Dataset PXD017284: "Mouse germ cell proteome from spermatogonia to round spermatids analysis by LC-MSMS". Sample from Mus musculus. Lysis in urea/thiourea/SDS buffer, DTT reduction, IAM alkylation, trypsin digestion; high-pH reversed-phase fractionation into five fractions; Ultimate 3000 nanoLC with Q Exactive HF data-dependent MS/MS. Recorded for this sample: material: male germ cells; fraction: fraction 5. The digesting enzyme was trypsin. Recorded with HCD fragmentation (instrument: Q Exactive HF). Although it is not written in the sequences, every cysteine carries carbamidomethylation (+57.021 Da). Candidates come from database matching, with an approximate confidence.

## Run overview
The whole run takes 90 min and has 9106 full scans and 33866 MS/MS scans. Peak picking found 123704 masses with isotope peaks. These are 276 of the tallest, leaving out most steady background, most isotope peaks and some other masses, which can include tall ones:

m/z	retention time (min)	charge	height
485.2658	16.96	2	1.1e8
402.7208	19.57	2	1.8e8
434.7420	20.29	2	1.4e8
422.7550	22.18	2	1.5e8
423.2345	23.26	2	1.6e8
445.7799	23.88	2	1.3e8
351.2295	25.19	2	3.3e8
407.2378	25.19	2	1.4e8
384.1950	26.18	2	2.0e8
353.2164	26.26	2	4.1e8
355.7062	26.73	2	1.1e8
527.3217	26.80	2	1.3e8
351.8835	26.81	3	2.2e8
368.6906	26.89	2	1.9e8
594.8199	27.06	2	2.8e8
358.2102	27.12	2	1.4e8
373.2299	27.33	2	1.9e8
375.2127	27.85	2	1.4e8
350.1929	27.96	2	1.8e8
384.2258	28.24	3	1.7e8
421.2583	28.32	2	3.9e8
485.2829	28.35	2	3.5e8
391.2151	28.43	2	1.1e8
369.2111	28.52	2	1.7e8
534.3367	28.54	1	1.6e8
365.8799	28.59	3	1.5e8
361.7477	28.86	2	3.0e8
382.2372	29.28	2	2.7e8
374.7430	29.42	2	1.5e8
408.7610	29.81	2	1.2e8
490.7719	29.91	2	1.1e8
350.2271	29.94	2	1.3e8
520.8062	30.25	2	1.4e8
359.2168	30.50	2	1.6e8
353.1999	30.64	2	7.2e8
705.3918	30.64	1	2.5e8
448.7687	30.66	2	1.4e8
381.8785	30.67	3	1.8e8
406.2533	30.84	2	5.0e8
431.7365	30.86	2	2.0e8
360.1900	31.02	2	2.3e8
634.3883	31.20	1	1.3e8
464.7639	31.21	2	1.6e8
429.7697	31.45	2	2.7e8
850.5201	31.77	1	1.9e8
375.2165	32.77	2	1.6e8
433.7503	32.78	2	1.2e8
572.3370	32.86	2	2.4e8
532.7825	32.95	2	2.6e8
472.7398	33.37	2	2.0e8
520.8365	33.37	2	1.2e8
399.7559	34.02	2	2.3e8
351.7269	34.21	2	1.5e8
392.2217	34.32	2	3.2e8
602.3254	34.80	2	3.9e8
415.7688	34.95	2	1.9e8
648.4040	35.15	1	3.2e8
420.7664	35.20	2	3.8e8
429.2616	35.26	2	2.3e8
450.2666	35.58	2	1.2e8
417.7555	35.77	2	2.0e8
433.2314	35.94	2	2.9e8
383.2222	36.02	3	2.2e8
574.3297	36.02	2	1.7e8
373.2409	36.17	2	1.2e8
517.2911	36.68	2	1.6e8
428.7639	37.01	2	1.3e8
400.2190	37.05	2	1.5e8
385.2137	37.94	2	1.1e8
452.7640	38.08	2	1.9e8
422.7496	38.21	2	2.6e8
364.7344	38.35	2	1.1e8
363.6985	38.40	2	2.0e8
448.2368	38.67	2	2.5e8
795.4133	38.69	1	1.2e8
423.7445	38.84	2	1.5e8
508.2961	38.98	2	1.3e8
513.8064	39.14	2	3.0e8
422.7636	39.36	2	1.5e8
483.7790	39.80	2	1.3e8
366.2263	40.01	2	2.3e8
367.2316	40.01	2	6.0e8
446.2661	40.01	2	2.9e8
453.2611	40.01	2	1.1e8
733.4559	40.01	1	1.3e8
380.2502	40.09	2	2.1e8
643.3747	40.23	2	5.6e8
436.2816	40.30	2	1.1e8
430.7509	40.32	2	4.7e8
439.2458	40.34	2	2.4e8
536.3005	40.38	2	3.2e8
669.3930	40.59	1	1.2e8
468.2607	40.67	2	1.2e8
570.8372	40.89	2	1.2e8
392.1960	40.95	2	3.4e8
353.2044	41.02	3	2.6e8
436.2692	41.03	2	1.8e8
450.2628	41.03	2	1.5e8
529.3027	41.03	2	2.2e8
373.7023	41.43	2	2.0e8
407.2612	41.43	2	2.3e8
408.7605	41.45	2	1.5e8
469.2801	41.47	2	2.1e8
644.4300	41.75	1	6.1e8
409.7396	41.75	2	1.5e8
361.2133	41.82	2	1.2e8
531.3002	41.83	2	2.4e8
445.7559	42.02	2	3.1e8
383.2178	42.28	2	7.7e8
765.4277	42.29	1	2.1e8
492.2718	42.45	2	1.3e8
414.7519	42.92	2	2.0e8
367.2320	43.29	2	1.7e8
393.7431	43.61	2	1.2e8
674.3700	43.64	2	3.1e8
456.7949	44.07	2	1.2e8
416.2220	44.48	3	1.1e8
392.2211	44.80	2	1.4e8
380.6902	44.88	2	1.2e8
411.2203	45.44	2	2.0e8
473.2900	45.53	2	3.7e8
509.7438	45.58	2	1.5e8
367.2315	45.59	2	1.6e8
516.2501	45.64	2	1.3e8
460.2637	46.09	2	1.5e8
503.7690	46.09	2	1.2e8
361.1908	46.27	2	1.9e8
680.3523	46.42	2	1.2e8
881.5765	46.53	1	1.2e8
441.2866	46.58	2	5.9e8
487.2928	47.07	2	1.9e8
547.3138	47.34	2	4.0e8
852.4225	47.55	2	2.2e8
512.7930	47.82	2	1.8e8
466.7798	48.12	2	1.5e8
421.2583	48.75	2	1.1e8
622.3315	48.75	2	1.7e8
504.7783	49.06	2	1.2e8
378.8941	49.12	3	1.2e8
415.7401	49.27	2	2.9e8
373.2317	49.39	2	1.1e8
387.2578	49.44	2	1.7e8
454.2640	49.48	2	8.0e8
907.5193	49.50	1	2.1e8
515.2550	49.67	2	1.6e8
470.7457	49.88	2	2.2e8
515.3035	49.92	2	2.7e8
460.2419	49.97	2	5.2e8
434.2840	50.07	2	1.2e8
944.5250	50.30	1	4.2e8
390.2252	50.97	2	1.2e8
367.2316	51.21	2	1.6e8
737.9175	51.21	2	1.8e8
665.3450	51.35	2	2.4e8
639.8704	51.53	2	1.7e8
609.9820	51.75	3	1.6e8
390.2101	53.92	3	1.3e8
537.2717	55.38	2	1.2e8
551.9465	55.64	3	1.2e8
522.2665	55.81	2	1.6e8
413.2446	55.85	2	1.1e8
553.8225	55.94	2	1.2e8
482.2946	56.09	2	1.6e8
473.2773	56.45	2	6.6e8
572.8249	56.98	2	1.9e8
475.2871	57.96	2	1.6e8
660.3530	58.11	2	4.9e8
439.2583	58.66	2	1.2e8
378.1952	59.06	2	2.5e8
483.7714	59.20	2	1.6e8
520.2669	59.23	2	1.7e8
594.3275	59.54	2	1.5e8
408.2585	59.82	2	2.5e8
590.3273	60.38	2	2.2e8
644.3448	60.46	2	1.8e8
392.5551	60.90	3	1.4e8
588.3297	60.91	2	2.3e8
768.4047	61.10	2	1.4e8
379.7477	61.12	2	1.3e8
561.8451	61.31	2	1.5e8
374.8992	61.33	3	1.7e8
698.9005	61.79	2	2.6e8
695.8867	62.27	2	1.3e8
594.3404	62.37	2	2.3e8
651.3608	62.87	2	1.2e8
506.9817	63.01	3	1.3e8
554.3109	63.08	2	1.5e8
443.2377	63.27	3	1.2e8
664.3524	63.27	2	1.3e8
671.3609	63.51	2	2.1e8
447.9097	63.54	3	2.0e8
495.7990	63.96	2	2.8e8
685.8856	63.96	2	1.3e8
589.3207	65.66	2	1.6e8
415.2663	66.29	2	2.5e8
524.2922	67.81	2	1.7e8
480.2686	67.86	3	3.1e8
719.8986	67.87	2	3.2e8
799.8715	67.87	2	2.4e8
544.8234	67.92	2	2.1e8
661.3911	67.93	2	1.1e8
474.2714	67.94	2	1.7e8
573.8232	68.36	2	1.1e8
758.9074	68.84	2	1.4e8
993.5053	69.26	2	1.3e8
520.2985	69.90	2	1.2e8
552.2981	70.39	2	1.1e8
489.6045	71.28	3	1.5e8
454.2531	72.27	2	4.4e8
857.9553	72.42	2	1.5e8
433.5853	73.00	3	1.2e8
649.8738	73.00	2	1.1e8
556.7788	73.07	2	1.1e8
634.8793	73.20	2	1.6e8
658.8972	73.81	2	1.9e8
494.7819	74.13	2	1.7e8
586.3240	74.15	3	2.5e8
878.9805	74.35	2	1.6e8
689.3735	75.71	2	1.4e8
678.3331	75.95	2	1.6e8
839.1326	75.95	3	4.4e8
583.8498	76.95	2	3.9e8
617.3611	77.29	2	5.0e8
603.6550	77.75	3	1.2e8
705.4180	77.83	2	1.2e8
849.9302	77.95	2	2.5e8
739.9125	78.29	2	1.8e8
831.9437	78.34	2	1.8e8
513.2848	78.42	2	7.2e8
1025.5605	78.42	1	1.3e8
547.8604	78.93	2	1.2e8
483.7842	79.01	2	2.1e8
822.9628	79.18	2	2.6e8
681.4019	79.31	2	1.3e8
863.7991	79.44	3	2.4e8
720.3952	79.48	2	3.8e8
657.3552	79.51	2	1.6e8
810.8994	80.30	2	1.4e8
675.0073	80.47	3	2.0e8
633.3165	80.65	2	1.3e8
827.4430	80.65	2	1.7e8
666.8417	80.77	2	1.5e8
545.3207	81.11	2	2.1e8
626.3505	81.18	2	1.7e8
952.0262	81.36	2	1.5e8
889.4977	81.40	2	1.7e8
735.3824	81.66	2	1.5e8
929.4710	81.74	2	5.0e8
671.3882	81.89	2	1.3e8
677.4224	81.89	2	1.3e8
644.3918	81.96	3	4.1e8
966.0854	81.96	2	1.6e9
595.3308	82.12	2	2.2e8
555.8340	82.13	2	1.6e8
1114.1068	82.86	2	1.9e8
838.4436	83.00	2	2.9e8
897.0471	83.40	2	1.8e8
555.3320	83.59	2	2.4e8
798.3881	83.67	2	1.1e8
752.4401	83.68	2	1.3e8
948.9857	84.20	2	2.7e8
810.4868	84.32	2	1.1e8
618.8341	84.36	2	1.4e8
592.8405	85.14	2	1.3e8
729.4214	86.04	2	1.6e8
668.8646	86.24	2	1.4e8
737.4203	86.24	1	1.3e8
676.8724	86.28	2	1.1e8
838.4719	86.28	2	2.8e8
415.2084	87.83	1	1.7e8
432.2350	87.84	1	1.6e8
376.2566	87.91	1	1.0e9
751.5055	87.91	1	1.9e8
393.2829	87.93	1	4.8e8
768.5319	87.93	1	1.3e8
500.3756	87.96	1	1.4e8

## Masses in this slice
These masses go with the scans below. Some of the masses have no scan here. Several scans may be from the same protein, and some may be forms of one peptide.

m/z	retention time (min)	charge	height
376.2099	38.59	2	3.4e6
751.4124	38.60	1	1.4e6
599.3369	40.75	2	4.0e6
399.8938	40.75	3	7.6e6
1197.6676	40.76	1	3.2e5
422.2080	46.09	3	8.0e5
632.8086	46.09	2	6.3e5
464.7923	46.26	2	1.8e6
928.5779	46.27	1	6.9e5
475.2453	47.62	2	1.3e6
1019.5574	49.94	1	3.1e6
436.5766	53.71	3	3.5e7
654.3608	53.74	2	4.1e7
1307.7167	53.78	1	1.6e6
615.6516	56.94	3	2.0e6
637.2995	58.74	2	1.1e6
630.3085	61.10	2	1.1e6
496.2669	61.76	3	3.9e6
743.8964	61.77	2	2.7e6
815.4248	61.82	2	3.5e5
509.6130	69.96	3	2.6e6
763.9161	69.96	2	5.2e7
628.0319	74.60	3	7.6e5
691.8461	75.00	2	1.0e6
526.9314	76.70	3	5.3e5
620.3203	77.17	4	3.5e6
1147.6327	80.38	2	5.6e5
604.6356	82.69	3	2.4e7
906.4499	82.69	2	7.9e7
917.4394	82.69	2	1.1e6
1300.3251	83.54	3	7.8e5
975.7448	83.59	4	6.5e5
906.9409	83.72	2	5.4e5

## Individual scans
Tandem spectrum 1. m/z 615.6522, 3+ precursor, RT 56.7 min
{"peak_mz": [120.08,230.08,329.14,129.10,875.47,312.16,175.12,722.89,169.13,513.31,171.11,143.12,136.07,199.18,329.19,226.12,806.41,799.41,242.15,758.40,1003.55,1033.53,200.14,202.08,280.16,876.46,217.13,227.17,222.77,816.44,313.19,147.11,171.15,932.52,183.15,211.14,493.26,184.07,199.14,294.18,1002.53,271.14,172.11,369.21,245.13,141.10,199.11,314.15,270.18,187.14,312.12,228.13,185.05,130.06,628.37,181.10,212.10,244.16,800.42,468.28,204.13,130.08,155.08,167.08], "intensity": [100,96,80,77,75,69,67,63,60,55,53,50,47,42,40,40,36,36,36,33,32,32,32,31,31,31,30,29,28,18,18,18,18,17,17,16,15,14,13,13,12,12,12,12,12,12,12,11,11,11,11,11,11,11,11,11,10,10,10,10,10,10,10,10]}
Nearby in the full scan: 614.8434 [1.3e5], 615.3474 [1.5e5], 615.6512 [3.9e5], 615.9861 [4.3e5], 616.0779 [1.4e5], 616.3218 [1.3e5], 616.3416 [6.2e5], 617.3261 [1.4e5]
Best hit: not identified

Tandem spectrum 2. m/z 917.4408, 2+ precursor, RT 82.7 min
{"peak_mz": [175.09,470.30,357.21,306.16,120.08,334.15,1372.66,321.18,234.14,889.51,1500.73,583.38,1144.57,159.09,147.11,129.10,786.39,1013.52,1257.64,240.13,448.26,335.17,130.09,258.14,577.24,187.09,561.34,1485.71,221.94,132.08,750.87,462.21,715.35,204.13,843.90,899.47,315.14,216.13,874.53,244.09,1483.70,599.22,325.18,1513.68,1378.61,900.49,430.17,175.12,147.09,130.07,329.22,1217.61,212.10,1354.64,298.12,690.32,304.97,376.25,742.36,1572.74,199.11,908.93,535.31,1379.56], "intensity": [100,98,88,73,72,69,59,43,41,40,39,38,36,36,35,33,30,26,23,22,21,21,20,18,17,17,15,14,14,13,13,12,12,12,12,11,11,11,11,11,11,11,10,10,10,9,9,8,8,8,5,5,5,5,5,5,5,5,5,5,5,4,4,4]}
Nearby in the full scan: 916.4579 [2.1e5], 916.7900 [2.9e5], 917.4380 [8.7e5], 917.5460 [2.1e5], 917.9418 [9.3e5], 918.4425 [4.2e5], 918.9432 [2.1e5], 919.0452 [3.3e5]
Best hit: no peptide assigned

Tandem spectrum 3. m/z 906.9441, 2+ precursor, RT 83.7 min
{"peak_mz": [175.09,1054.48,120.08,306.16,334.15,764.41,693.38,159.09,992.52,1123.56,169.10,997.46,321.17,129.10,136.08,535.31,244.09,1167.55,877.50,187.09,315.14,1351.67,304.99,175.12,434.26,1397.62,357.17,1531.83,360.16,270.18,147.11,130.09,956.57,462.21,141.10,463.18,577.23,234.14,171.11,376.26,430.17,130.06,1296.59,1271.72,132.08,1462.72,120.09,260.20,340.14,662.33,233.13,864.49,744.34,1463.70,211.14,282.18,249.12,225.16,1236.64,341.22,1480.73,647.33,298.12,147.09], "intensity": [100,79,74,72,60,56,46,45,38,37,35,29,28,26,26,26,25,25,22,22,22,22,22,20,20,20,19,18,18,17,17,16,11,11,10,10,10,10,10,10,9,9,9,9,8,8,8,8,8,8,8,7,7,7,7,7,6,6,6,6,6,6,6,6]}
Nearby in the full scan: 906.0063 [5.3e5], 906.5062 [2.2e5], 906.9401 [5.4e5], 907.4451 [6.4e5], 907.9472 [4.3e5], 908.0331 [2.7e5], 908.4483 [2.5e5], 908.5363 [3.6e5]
Best hit: FWQDLMN[Deamidated]IAGTTLSSK
P(correct): 99%
Ion assignments: {"147.11": "y1", "234.14": "y2", "321.17": "y3", "434.26": "y4", "535.31": "y5", "693.38": "y7", "764.41": "y8", "877.50": "y9", "992.52": "y10", "1123.56": "y11", "1236.64": "y12", "1351.67": "y13", "334.15": "b2", "462.21": "b3", "577.23": "b4", "129.10": "y1-H2O", "130.09": "y1-NH3", "1462.72": "y14-NH3", "306.16": "a2", "244.09": "int. QD", "315.14": "int. WQ", "357.17": "int. QDL", "360.16": "int. DLM", "430.17": "int. WQD", "120.08": "immonium F", "159.09": "immonium W"}

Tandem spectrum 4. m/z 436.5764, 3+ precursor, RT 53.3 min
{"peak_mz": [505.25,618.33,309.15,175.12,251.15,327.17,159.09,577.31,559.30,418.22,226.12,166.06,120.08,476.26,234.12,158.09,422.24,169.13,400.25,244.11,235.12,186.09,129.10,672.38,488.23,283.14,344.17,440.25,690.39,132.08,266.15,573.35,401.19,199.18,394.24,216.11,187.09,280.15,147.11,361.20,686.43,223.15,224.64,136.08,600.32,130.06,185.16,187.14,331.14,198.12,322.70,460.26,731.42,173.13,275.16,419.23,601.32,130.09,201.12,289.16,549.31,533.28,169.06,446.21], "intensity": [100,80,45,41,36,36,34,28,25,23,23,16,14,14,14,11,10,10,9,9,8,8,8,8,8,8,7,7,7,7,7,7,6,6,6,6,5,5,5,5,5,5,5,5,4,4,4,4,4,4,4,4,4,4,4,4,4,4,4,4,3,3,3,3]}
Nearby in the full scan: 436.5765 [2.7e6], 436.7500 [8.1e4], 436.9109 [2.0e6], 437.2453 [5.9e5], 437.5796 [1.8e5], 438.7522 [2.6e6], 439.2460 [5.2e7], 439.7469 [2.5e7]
Best hit: IHPQTIISGWR
P(correct): 99%
Ion assignments: {"175.12": "y1", "361.20": "y2", "418.22": "y3", "505.25": "y4", "618.33": "y5", "731.42": "y6", "251.15": "b2", "476.26": "b4", "577.31": "b5", "289.16": "b5++", "690.39": "b6", "158.09": "y1-NH3", "344.17": "y2-NH3", "401.19": "y3-NH3", "488.23": "y4-NH3", "600.32": "y5-H2O", "559.30": "b5-H2O", "280.15": "b5-H2O++", "672.38": "b6-H2O", "223.15": "a2", "549.31": "a5", "173.13": "int. IS-CO", "198.12": "int. PQ-CO", "201.12": "int. IS", "216.11": "int. GW-CO", "226.12": "int. PQ", "235.12": "int. HP", "244.11": "int. GW", "309.15": "int. PQT-H2O", "327.17": "int. PQT", "331.14": "int. SGW", "440.25": "int. PQTI", "159.09": "immonium W"}

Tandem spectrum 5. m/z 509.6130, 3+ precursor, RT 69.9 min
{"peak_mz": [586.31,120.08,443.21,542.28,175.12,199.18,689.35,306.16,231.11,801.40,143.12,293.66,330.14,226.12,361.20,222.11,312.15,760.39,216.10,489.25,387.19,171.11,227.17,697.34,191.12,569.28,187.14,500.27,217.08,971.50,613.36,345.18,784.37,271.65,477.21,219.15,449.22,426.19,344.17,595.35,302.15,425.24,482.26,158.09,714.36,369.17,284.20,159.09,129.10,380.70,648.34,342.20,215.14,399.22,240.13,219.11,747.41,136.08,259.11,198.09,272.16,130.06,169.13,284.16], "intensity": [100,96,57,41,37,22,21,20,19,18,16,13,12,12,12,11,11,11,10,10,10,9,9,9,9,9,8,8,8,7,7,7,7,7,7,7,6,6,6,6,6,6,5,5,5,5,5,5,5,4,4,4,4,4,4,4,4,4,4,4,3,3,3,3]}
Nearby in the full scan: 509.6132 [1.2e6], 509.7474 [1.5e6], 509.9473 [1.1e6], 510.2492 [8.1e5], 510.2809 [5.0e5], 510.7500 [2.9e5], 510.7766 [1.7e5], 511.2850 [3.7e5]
Best hit: LLDTIGISQPQWR
P(correct): 99%
Ion assignments: {"175.12": "y1", "361.20": "y2", "489.25": "y3", "586.31": "y4", "293.66": "y4++", "714.36": "y5", "801.40": "y6", "971.50": "y8", "227.17": "b2", "342.20": "b3", "613.36": "b6", "158.09": "y1-NH3", "344.17": "y2-NH3", "569.28": "y4-NH3", "697.34": "y5-NH3", "784.37": "y6-NH3", "425.24": "b4-H2O", "595.35": "b6-H2O", "199.18": "a2", "272.16": "int. TIG", "284.20": "int. IGI", "387.19": "int. DTIG", "159.09": "immonium W"}

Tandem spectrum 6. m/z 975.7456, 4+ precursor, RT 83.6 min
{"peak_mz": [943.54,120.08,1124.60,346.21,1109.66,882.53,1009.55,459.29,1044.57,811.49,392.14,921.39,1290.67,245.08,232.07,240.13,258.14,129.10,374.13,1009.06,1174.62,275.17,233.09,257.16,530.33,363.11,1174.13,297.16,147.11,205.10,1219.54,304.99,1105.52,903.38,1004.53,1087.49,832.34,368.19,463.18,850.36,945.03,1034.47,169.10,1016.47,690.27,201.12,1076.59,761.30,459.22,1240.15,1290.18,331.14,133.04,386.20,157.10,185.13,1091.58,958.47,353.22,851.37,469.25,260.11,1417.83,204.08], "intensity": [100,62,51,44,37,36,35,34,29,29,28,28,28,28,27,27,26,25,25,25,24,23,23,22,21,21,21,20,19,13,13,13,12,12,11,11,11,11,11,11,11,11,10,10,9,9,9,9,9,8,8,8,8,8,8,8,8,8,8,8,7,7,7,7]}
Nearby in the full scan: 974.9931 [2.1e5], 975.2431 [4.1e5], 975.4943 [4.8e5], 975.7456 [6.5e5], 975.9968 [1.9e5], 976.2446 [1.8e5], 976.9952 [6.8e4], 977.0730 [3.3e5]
Best hit: EDFASGTAAALAGGVTMVCAMPNTRPPIIDAPALALAQK as its M+3 isotope
P(correct): 99%
Ion assignments: {"147.11": "y1", "275.17": "y2", "346.21": "y3", "459.29": "y4", "530.33": "y5", "811.49": "y8", "882.53": "y9", "1417.83": "y14", "943.54": "y18++", "1009.06": "y19++", "1044.57": "y20++", "1124.60": "y21++", "1174.13": "y22++", "1290.18": "y24++", "245.08": "b2", "392.14": "b3", "463.18": "b4", "850.36": "b9", "921.39": "b10", "1034.47": "b11", "1105.52": "b12", "1219.54": "b14", "129.10": "y1-H2O", "258.14": "y2-NH3", "257.16": "y5-NH3++", "374.13": "b3-H2O", "690.27": "b7-H2O", "761.30": "b8-H2O", "832.34": "b9-H2O", "903.38": "b10-H2O", "1016.47": "b11-H2O", "1087.49": "b12-H2O", "157.10": "int. GV", "169.10": "int. AP", "185.13": "int. AL", "201.12": "int. VT", "204.08": "int. CA-CO", "205.10": "int. TM-CO", "232.07": "int. CA", "233.09": "int. TM", "240.13": "int. APA", "260.11": "int. VC", "331.14": "int. VCA", "353.22": "int. APAL", "363.11": "int. CAM", "469.25": "int. PNTR", "120.08": "immonium F", "133.04": "immonium C(cam)", "1290.67": "y24++ 13C"}

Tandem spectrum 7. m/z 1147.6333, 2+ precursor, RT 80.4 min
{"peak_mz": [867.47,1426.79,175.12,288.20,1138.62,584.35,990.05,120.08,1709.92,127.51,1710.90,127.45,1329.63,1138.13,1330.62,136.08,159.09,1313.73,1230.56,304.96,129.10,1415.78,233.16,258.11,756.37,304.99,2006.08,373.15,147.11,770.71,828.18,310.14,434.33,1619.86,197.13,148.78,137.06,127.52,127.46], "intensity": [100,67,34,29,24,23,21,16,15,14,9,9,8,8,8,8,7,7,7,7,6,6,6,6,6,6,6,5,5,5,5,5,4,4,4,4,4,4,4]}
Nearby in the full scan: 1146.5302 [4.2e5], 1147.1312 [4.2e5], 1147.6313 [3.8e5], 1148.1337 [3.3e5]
Best hit: KGELRPADLPAIISTWQELR as its M+1 isotope
P(correct): 90%
Ion assignments: {"175.12": "y1", "288.20": "y2", "1313.73": "y11", "1426.79": "y12", "1709.92": "y15", "990.05": "y17++", "584.35": "b5", "867.47": "b8", "2006.08": "b18", "1138.13": "p-H2O++", "1138.62": "p-NH3++", "258.11": "int. QE", "159.09": "immonium W"}

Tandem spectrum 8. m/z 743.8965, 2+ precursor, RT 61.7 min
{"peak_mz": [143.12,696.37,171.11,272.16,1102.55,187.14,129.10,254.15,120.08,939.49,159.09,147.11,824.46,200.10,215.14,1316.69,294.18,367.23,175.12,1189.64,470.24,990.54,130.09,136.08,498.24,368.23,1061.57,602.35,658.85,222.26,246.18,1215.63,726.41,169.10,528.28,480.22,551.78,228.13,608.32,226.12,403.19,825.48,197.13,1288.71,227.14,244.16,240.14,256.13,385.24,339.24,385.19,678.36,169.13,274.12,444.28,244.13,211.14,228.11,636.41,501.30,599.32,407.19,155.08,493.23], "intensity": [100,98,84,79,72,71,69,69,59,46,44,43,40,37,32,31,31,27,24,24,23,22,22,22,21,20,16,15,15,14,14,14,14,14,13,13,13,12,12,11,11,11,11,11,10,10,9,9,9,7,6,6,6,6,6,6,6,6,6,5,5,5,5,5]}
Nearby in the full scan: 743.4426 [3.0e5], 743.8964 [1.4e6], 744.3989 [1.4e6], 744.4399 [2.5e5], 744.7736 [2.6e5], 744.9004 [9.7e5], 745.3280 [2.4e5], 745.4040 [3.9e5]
Best hit: AVTLYDKPASFFK
P(correct): 99%
Ion assignments: {"147.11": "y1", "294.18": "y2", "528.28": "y4", "599.32": "y5", "696.37": "y6", "824.46": "y7", "939.49": "y8", "1102.55": "y9", "551.78": "y9++", "1215.63": "y10", "608.32": "y10++", "1316.69": "y11", "658.85": "y11++", "171.11": "b2", "272.16": "b3", "385.24": "b4", "129.10": "y1-H2O", "130.09": "y1-NH3", "678.36": "y6-H2O", "254.15": "b3-H2O", "367.23": "b4-H2O", "143.12": "a2", "244.16": "a3", "169.10": "int. PA", "187.14": "int. TL-CO", "197.13": "int. TL-H2O", "215.14": "int. TL", "244.13": "int. DK", "256.13": "int. PAS", "403.19": "int. PASF", "407.19": "int. YDK", "493.23": "int. TLYD", "120.08": "immonium F", "136.08": "immonium Y"}

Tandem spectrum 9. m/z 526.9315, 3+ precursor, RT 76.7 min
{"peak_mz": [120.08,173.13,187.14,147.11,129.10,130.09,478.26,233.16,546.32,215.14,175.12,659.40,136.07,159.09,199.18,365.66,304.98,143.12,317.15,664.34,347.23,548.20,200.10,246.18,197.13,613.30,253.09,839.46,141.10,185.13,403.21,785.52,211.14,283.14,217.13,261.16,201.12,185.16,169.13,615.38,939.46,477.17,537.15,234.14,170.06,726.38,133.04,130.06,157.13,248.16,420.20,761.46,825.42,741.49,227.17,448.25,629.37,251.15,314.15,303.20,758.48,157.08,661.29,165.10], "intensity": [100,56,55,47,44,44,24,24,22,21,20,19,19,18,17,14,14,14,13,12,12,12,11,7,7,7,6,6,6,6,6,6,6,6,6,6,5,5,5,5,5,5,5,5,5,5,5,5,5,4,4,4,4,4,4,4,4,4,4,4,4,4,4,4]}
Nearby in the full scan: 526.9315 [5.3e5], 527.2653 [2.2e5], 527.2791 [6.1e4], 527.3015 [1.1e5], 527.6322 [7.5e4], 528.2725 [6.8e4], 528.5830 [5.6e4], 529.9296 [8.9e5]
Best hit: SLHDALCVLAQTVK with an aluminium ion in place of three protons (+23.958 Da) (unlocalised)
P(correct): 90%
Ion assignments: {"147.11": "y1", "246.18": "y2", "347.23": "y3", "546.32": "y5", "659.40": "y6", "758.48": "y7", "201.12": "b2", "477.17": "b4", "548.20": "b5", "661.29": "b6", "129.10": "y1-H2O", "130.09": "y1-NH3", "173.13": "a2", "133.04": "immonium C(cam)"}

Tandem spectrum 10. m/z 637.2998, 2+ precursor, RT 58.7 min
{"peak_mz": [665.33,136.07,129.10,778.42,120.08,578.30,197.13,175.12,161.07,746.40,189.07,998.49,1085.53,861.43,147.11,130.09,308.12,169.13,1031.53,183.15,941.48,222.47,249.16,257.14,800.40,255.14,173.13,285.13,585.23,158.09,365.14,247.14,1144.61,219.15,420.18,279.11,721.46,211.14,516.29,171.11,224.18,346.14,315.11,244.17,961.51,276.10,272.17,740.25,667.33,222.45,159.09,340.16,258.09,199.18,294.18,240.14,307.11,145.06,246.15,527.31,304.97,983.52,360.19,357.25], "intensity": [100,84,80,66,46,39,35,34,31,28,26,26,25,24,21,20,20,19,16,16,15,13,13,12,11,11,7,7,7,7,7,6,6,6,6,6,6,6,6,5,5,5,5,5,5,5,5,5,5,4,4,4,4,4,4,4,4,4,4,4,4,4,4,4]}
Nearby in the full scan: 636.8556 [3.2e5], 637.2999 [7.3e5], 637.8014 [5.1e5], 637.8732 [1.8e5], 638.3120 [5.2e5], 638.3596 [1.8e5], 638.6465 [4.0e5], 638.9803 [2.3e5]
Best hit: GMSGYLSGFQAR
P(correct): 99%
Ion assignments: {"175.12": "y1", "246.15": "y2", "578.30": "y5", "665.33": "y6", "778.42": "y7", "941.48": "y8", "998.49": "y9", "1085.53": "y10", "189.07": "b2", "276.10": "b3", "158.09": "y1-NH3", "258.09": "b3-H2O", "315.11": "b4-H2O", "161.07": "a2", "145.06": "int. SG", "308.12": "int. SGY", "420.18": "int. SGFQ", "120.08": "immonium F", "136.07": "immonium Y"}

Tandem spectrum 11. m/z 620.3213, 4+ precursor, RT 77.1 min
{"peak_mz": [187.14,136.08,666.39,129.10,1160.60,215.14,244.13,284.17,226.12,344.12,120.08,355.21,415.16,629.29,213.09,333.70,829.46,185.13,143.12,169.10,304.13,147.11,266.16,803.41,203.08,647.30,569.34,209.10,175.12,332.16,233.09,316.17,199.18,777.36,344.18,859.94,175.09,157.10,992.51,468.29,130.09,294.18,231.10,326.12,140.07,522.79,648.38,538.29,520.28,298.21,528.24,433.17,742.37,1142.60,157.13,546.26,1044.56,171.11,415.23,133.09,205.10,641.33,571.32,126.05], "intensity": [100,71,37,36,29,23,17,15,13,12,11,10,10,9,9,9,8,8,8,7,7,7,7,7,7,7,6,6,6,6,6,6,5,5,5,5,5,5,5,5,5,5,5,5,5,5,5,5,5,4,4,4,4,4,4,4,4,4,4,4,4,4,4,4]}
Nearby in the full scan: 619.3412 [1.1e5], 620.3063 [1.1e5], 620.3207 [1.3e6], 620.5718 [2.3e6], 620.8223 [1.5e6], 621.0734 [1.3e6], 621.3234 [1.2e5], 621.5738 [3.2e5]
Best hit: TLETMALLAMDKPAYYPTIAHK
P(correct): 99%
Ion assignments: {"147.11": "y1", "284.17": "y2", "355.21": "y3", "468.29": "y4", "569.34": "y5", "666.39": "y6", "333.70": "y6++", "829.46": "y7", "415.23": "y7++", "992.51": "y8", "1160.60": "y10", "803.41": "y14++", "859.94": "y15++", "215.14": "b2", "344.18": "b3", "647.30": "b6", "129.10": "y1-H2O", "130.09": "y1-NH3", "266.16": "y2-H2O", "648.38": "y6-H2O", "1142.60": "y10-H2O", "629.29": "b6-H2O", "742.37": "b7-H2O", "187.14": "a2", "157.13": "int. AL-CO", "169.10": "int. PA", "175.09": "int. MA-CO", "185.13": "int. AL", "203.08": "int. MA", "205.10": "int. TM-CO", "209.10": "int. AH", "213.09": "int. ET-H2O", "231.10": "int. ET", "233.09": "int. TM", "244.13": "int. DK", "298.21": "int. ALL", "304.13": "int. TMA", "316.17": "int. MAL", "332.16": "int. PAY", "433.17": "int. ETMA", "520.28": "int. PTIAH", "136.08": "immonium Y"}

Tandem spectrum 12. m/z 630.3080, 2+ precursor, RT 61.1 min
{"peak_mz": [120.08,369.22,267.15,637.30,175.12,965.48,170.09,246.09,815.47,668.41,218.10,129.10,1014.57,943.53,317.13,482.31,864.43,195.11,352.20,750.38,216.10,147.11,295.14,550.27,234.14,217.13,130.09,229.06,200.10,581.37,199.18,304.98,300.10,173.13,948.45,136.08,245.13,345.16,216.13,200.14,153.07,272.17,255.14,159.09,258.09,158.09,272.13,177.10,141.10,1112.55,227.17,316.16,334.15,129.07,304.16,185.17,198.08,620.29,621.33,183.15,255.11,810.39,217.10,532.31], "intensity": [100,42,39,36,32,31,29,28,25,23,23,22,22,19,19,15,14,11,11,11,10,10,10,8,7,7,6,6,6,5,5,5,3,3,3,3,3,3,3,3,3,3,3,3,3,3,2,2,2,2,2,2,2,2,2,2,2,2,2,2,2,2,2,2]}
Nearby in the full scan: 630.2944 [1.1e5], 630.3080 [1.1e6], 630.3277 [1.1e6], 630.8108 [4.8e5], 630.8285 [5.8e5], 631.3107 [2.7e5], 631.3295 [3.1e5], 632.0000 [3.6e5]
Best hit: FFTNISNFNR
P(correct): 99%
Ion assignments: {"175.12": "y1", "550.27": "y4", "637.30": "y5", "750.38": "y6", "864.43": "y7", "965.48": "y8", "295.14": "b2", "158.09": "y1-NH3", "272.13": "y2-NH3", "948.45": "y8-NH3", "267.15": "a2", "198.08": "int. TN-H2O", "216.10": "int. TN", "120.08": "immonium F"}
Probably co-isolated: NMAQFSVLPPR [z=2] - b2 246.09, y2 272.17, b3 317.13, y3 369.22, y4 482.31, y5 581.37, y6 668.41, y7 815.47, y8 943.53, y9 1014.57

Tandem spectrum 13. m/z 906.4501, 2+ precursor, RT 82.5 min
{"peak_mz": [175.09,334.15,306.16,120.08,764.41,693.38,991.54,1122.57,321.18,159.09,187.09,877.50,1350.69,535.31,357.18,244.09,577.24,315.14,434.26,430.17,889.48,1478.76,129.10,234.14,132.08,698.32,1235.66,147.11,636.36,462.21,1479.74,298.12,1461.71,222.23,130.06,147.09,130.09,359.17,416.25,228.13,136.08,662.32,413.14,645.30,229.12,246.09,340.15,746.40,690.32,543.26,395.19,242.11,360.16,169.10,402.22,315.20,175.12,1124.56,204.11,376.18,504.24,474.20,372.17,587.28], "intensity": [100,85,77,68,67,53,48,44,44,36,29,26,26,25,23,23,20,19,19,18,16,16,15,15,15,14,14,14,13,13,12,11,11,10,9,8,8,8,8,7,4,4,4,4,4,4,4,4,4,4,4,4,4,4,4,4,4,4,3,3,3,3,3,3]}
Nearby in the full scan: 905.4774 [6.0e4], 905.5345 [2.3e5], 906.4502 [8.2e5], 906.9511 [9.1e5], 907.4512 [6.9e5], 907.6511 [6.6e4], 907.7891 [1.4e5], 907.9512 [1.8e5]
Against scan 3, the neutral mass is about 0.99 Da lighter. The peaks in common include scan 3's y1, y2, y3, y4, y5, y7, y8 and y9. Shifted by that mass: that scan's y10 to 991.54, y11 to 1122.57, y12 to 1235.66, y13 to 1350.69.
Best hit: FWQDLMNIAGTTLSSK
P(correct): 99%
Ion assignments: {"147.11": "y1", "234.14": "y2", "321.18": "y3", "434.26": "y4", "535.31": "y5", "636.36": "y6", "693.38": "y7", "764.41": "y8", "877.50": "y9", "991.54": "y10", "1122.57": "y11", "1235.66": "y12", "1350.69": "y13", "1478.76": "y14", "334.15": "b2", "462.21": "b3", "577.24": "b4", "690.32": "b5", "129.10": "y1-H2O", "130.09": "y1-NH3", "416.25": "y4-H2O", "746.40": "y8-H2O", "1461.71": "y14-NH3", "306.16": "a2", "662.32": "a5", "228.13": "int. NI", "229.12": "int. DL", "244.09": "int. QD", "246.09": "int. MN", "315.14": "int. WQ", "357.18": "int. QDL", "359.17": "int. LMN", "360.16": "int. DLM", "474.20": "int. DLMN", "120.08": "immonium F", "159.09": "immonium W"}

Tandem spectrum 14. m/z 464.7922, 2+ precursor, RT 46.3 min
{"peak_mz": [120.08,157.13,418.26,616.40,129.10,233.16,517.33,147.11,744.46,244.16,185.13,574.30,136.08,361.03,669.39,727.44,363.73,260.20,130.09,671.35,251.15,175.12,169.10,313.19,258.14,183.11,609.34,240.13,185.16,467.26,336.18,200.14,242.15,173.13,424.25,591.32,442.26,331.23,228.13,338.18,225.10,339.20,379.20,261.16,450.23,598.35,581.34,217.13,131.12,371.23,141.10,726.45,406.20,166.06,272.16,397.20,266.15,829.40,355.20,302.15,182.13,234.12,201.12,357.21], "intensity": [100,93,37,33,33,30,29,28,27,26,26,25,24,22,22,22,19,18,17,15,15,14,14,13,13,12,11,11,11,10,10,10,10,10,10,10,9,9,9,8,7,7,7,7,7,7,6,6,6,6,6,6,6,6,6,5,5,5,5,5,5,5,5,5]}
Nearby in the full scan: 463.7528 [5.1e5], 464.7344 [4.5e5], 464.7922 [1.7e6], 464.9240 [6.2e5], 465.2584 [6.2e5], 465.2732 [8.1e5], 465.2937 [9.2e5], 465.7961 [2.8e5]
Best hit: ALQVVSALK
P(correct): 99%
Ion assignments: {"147.11": "y1", "260.20": "y2", "331.23": "y3", "418.26": "y4", "517.33": "y5", "616.40": "y6", "744.46": "y7", "185.13": "b2", "313.19": "b3", "598.35": "b6", "669.39": "b7", "129.10": "y1-H2O", "130.09": "y1-NH3", "201.12": "y4-NH3++", "726.45": "y7-H2O", "727.44": "y7-NH3", "363.73": "y7-H2O++", "157.13": "a2", "200.14": "int. QV-CO", "228.13": "int. QV", "240.13": "int. VSA-H2O", "242.15": "int. LQ", "258.14": "int. VSA", "272.16": "int. SAL", "357.21": "int. VVSA", "371.23": "int. VSAL"}
Probably co-isolated: IHSITGLPPAMQK [z=3] - b2 251.15, b3 338.18, y5 574.30, b6 609.34, y6 671.35

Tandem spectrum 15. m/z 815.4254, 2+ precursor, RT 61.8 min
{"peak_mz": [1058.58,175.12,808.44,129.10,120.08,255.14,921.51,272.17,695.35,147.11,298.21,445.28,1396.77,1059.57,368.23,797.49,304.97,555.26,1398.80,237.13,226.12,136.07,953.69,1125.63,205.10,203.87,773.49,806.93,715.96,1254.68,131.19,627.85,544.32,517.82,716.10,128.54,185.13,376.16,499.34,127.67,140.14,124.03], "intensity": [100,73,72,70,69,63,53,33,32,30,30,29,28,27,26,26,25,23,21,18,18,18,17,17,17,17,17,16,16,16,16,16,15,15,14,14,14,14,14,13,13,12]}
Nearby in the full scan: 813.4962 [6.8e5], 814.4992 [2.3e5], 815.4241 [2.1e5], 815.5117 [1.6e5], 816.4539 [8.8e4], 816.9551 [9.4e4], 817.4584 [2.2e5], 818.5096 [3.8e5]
Best hit: FGGNPVHLISNVYGR
P(correct): 99%
Ion assignments: {"175.12": "y1", "695.35": "y6", "808.44": "y7", "921.51": "y8", "1058.58": "y9", "1254.68": "y11", "627.85": "y11++", "205.10": "b2", "376.16": "b4", "555.26": "b6-NH3", "806.93": "p-NH3++", "237.13": "int. VH", "120.08": "immonium F", "136.07": "immonium Y"}

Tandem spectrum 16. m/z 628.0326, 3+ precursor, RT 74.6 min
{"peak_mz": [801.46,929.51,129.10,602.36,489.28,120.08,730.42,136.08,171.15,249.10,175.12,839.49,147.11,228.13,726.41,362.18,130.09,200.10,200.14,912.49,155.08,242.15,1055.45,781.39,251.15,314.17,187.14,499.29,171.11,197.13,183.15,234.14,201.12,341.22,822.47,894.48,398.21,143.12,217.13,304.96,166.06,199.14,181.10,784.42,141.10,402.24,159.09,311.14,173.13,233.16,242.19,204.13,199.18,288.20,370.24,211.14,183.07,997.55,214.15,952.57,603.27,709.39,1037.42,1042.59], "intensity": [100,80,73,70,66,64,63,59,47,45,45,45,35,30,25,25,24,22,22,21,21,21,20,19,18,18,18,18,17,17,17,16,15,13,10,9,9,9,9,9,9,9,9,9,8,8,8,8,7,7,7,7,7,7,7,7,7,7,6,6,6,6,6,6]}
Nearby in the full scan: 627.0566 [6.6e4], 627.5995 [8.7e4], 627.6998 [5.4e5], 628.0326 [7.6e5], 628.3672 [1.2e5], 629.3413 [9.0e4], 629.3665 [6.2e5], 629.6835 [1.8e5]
Best hit: no confident match

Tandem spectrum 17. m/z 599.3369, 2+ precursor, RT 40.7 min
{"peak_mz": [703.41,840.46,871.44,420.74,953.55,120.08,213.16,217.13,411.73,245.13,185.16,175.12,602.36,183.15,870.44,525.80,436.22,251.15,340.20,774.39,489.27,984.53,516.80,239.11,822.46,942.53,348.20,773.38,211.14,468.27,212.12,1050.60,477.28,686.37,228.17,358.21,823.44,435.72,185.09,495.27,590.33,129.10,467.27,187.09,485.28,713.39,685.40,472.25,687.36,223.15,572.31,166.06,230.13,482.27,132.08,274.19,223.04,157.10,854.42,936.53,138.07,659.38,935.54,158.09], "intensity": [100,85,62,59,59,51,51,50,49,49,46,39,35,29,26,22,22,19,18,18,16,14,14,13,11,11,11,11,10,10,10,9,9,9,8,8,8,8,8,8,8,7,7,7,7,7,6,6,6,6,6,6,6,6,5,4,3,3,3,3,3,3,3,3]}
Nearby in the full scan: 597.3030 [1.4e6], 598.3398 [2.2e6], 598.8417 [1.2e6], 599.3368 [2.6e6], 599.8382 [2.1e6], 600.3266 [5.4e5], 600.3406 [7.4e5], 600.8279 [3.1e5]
Best hit: FPLHTINTVR
P(correct): 99%
Ion assignments: {"175.12": "y1", "274.19": "y2", "489.27": "y4", "602.36": "y5", "703.41": "y6", "840.46": "y7", "420.74": "y7++", "953.55": "y8", "477.28": "y8++", "1050.60": "y9", "525.80": "y9++", "245.13": "b2", "358.21": "b3", "495.27": "b4", "823.44": "b7", "158.09": "y1-NH3", "472.25": "y4-NH3", "685.40": "y6-H2O", "822.46": "y7-H2O", "411.73": "y7-H2O++", "935.54": "y8-H2O", "936.53": "y8-NH3", "468.27": "y8-H2O++", "516.80": "y9-H2O++", "340.20": "b3-H2O", "217.13": "a2", "467.27": "a4", "590.33": "p-H2O++", "183.15": "int. PL-CO", "211.14": "int. PL", "223.15": "int. LH-CO", "239.11": "int. HT", "251.15": "int. LH", "348.20": "int. PLH", "120.08": "immonium F"}

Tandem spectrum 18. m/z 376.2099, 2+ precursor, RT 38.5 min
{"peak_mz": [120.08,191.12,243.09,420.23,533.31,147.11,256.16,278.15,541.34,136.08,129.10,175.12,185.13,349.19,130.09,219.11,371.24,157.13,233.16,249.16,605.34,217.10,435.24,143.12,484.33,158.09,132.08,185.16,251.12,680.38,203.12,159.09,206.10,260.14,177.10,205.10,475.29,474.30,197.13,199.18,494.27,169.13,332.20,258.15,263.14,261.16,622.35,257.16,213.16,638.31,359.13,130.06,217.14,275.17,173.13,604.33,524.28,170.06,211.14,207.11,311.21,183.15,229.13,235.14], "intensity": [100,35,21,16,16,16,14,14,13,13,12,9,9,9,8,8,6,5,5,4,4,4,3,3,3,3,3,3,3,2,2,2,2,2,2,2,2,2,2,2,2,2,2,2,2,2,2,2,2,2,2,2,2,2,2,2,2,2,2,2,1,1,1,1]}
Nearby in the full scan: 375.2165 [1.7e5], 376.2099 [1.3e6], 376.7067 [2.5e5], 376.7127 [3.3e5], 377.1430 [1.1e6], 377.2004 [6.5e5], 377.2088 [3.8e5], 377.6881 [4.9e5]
Best hit: AFIAAMK
P(correct): 99%
Ion assignments: {"147.11": "y1", "278.15": "y2", "349.19": "y3", "420.23": "y4", "533.31": "y5", "680.38": "y6", "219.11": "b2", "332.20": "b3", "129.10": "y1-H2O", "130.09": "y1-NH3", "260.14": "y2-H2O", "191.12": "a2", "157.13": "int. IA-CO", "185.13": "int. IA", "233.16": "int. FI-CO", "256.16": "int. IAA", "261.16": "int. FI", "120.08": "immonium F"}

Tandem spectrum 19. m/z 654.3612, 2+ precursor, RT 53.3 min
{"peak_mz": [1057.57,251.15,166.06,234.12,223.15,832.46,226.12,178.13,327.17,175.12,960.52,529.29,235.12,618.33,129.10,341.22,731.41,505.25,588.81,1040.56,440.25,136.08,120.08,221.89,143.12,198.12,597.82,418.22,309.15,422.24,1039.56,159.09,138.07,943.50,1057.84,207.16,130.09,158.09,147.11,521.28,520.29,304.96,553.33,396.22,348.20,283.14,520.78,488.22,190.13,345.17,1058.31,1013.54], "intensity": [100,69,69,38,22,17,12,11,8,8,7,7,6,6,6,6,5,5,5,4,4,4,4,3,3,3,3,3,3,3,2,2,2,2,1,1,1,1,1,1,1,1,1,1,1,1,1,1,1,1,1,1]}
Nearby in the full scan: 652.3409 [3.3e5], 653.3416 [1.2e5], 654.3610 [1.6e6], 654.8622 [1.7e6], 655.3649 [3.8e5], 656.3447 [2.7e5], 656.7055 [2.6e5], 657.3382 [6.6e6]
The same neutral mass as scan 4, at another charge and at about the same time. The peaks in common include that scan's b2, y1, y3, y4, y5 and y6.
Best hit: IHPQTIISGWR
P(correct): 99%
Ion assignments: {"175.12": "y1", "418.22": "y3", "505.25": "y4", "618.33": "y5", "731.41": "y6", "832.46": "y7", "960.52": "y8", "1057.57": "y9", "529.29": "y9++", "597.82": "y10++", "251.15": "b2", "348.20": "b3", "158.09": "y1-NH3", "488.22": "y4-NH3", "943.50": "y8-NH3", "1039.56": "y9-H2O", "1040.56": "y9-NH3", "520.29": "y9-H2O++", "520.78": "y9-NH3++", "588.81": "y10-H2O++", "223.15": "a2", "198.12": "int. PQ-CO", "226.12": "int. PQ", "309.15": "int. PQT-H2O", "327.17": "int. PQT", "440.25": "int. PQTI", "553.33": "int. PQTII", "159.09": "immonium W", "521.28": "y9-NH3++ 13C"}

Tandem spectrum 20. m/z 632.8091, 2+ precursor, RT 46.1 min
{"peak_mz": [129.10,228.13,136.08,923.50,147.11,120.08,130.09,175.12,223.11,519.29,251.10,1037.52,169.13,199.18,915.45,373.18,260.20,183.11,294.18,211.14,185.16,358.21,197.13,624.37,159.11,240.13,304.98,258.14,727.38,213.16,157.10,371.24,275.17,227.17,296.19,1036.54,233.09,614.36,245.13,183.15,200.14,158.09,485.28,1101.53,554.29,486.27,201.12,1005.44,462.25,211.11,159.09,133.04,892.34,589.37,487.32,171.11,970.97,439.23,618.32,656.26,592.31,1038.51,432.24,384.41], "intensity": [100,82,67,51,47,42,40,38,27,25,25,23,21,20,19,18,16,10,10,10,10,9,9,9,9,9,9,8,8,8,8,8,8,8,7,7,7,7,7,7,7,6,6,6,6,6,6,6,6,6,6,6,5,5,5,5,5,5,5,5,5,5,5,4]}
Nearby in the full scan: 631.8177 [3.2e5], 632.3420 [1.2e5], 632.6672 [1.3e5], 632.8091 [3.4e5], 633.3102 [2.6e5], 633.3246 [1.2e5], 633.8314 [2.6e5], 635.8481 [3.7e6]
Best hit: YSVCMHNLIK
P(correct): 99%
Ion assignments: {"147.11": "y1", "260.20": "y2", "487.32": "y4", "624.37": "y5", "915.45": "y7", "251.10": "b2", "892.34": "b7", "1005.44": "b8", "129.10": "y1-H2O", "130.09": "y1-NH3", "233.09": "b2-H2O", "223.11": "a2", "133.04": "immonium C(cam)", "136.08": "immonium Y"}

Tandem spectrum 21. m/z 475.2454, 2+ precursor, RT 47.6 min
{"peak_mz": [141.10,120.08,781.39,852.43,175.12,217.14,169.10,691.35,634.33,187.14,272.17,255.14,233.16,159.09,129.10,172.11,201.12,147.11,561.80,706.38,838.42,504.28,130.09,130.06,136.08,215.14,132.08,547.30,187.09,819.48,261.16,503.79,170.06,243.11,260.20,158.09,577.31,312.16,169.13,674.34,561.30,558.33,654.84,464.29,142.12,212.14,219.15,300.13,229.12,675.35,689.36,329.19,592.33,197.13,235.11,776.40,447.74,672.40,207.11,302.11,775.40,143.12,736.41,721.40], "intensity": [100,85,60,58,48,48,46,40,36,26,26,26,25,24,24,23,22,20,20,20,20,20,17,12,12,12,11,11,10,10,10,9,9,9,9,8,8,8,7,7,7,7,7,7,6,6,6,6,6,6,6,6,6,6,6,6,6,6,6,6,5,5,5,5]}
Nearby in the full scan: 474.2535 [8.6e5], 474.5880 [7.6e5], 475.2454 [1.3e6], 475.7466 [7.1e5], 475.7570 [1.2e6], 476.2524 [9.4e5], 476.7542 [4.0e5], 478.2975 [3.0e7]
Best hit: PAFSFQPR
P(correct): 99%
Ion assignments: {"175.12": "y1", "272.17": "y2", "547.30": "y4", "634.33": "y5", "781.39": "y6", "852.43": "y7", "169.10": "b2", "158.09": "y1-NH3", "255.14": "y2-NH3", "141.10": "a2", "207.11": "int. FS-CO", "235.11": "int. FS", "120.08": "immonium F"}

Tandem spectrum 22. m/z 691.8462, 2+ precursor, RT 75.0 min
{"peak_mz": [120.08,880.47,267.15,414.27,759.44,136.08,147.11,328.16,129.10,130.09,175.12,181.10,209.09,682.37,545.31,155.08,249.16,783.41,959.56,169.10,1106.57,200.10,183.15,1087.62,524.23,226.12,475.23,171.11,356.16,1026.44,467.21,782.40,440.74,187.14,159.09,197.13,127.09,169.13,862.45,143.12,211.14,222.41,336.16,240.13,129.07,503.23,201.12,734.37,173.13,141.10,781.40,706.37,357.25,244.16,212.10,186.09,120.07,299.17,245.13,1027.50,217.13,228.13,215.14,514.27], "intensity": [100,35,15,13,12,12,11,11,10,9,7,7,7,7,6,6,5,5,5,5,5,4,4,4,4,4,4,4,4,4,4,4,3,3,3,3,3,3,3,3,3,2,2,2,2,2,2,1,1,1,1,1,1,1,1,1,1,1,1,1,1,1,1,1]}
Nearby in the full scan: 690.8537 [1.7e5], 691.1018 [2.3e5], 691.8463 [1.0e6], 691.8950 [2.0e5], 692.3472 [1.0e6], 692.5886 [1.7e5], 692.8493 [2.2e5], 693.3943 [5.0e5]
Best hit: [Gln->pyro-Glu]-QPFFPTHMGPIK
P(correct): 99%
Ion assignments: {"147.11": "y1", "357.25": "y3", "414.27": "y4", "545.31": "y5", "682.37": "y6", "783.41": "y7", "880.47": "y8", "440.74": "y8++", "514.27": "y9++", "209.09": "b2", "356.16": "b3", "503.23": "b4", "1026.44": "b9", "129.10": "y1-H2O", "130.09": "y1-NH3", "862.45": "y8-H2O", "181.10": "a2", "328.16": "a3", "475.23": "a4", "127.09": "int. GP-CO", "155.08": "int. GP", "183.15": "int. PI-CO", "211.14": "int. PI", "217.13": "int. PF-CO", "245.13": "int. PF", "336.16": "int. PTH", "467.21": "int. PTHM", "524.23": "int. PTHMG", "120.08": "immonium F"}

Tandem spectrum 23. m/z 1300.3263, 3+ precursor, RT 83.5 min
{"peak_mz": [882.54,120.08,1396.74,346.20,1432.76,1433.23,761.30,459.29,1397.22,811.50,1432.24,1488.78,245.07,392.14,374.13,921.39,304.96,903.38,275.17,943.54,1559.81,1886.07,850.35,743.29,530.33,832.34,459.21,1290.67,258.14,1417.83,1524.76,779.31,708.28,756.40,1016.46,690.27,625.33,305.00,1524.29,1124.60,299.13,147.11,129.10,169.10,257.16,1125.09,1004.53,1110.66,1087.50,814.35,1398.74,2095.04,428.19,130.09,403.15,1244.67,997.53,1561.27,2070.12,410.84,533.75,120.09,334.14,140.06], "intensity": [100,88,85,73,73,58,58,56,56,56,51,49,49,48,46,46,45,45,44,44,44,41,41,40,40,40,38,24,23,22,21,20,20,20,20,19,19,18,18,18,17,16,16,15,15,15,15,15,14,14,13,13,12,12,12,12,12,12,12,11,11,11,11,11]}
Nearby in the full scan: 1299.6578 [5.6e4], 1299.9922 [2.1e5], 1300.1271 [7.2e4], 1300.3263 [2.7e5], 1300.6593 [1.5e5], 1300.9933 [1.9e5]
Best hit: EDFASGTAAALAGGVTMVCAMPNTRPPIIDAPALALAQK as its M+2 isotope
P(correct): 99%
Ion assignments: {"147.11": "y1", "275.17": "y2", "346.20": "y3", "459.29": "y4", "530.33": "y5", "811.50": "y8", "882.54": "y9", "1110.66": "y11", "1417.83": "y14", "1886.07": "y18", "943.54": "y18++", "1124.60": "y21++", "1432.24": "y28++", "1488.78": "y29++", "1524.29": "y30++", "1559.81": "y31++", "245.07": "b2", "392.14": "b3", "708.28": "b7", "779.31": "b8", "850.35": "b9", "921.39": "b10", "129.10": "y1-H2O", "130.09": "y1-NH3", "257.16": "y2-H2O", "258.14": "y2-NH3", "2070.12": "y20-H2O", "374.13": "b3-H2O", "690.27": "b7-H2O", "761.30": "b8-H2O", "832.34": "b9-H2O", "903.38": "b10-H2O", "1016.46": "b11-H2O", "1087.50": "b12-H2O", "169.10": "int. AP", "334.14": "int. DFA", "120.08": "immonium F"}

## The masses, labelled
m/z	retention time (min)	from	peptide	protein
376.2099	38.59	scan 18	AFIAAMK	Taf1 (or a close relative)
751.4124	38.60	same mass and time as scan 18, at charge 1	AFIAAMK	Taf1 (or a close relative)
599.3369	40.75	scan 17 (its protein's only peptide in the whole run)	FPLHTINTVR	Rhot2 (rests on one peptide)
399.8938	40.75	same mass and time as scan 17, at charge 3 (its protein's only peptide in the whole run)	FPLHTINTVR	Rhot2 (rests on one peptide)
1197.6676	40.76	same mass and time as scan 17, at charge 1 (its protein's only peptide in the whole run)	FPLHTINTVR	Rhot2 (rests on one peptide)
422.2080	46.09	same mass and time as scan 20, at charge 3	YSVCMHNLIK	Tex11
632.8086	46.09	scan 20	YSVCMHNLIK	Tex11
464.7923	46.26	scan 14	ALQVVSALK	Tex11
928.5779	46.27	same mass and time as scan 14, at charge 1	ALQVVSALK	Tex11
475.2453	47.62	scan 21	PAFSFQPR	Sars2
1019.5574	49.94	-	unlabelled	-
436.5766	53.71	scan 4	IHPQTIISGWR	Cct2
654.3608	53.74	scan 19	IHPQTIISGWR	Cct2
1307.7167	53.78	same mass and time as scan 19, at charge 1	IHPQTIISGWR	Cct2
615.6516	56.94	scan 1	unlabelled	-
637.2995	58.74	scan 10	GMSGYLSGFQAR	Itsn2
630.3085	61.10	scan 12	FFTNISNFNR	Tex11
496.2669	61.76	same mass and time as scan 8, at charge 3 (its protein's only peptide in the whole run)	AVTLYDKPASFFK	Alg1 (rests on one peptide)
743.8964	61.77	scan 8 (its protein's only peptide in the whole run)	AVTLYDKPASFFK	Alg1 (rests on one peptide)
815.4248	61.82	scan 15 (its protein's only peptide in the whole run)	FGGNPVHLISNVYGR	Tardbp (rests on one peptide)
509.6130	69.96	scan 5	LLDTIGISQPQWR	Cad
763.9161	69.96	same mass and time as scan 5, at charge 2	LLDTIGISQPQWR	Cad
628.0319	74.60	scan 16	unlabelled	-
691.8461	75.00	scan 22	[Gln->pyro-Glu]-QPFFPTHMGPIK	Taf1
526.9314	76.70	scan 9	SLHDALCVLAQTVK and an aluminium ion in place of three protons (+23.958 Da), position not fixed by the fragments	Cct2
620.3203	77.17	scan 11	TLETMALLAMDKPAYYPTIAHK	Tex11
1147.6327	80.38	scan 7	KGELRPADLPAIISTWQELR as its M+1 isotope	Sars2
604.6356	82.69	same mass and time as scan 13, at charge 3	FWQDLMNIAGTTLSSK	Cct2
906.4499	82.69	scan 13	FWQDLMNIAGTTLSSK	Cct2
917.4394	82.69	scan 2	unlabelled	-
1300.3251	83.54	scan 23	EDFASGTAAALAGGVTMVCAMPNTRPPIIDAPALALAQK as its M+2 isotope	Cad
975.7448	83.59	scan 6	EDFASGTAAALAGGVTMVCAMPNTRPPIIDAPALALAQK as its M+3 isotope	Cad
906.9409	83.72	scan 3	FWQDLMN[Deamidated]IAGTTLSSK	Cct2

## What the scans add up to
- Scans 3, 4, 9, 13 and 19: 3 peptides of T-complex protein 1 subunit beta (Cct2, P80314). These scans cover residues 121-131, 155-170 and 389-402 of its 535 residues.
- Scans 5, 6 and 23: 2 peptides of Multifunctional protein CAD (Cad, B2RQC6). These scans cover residues 1054-1066 and 1483-1521 of its 2225 residues.
- Scans 7 and 21: 2 peptides of Serine--tRNA ligase, mitochondrial (Sars2, Q9JJL8). These scans cover residues 78-97 and 196-203 of its 518 residues.
- Scans 11, 12, 14 and 20: 4 peptides of Testis-expressed protein 11 (Tex11, Q14AT2). These scans cover residues 35-44, 496-504, 759-780 and 800-809 of its 947 residues.
- Scans 18 and 22: 2 peptides of Transcription initiation factor TFIID subunit 1 (Taf1, Q80UV9). These scans cover residues 621-632 and 958-964 of its 1891 residues. 1 of the peptides could also come from a close relative.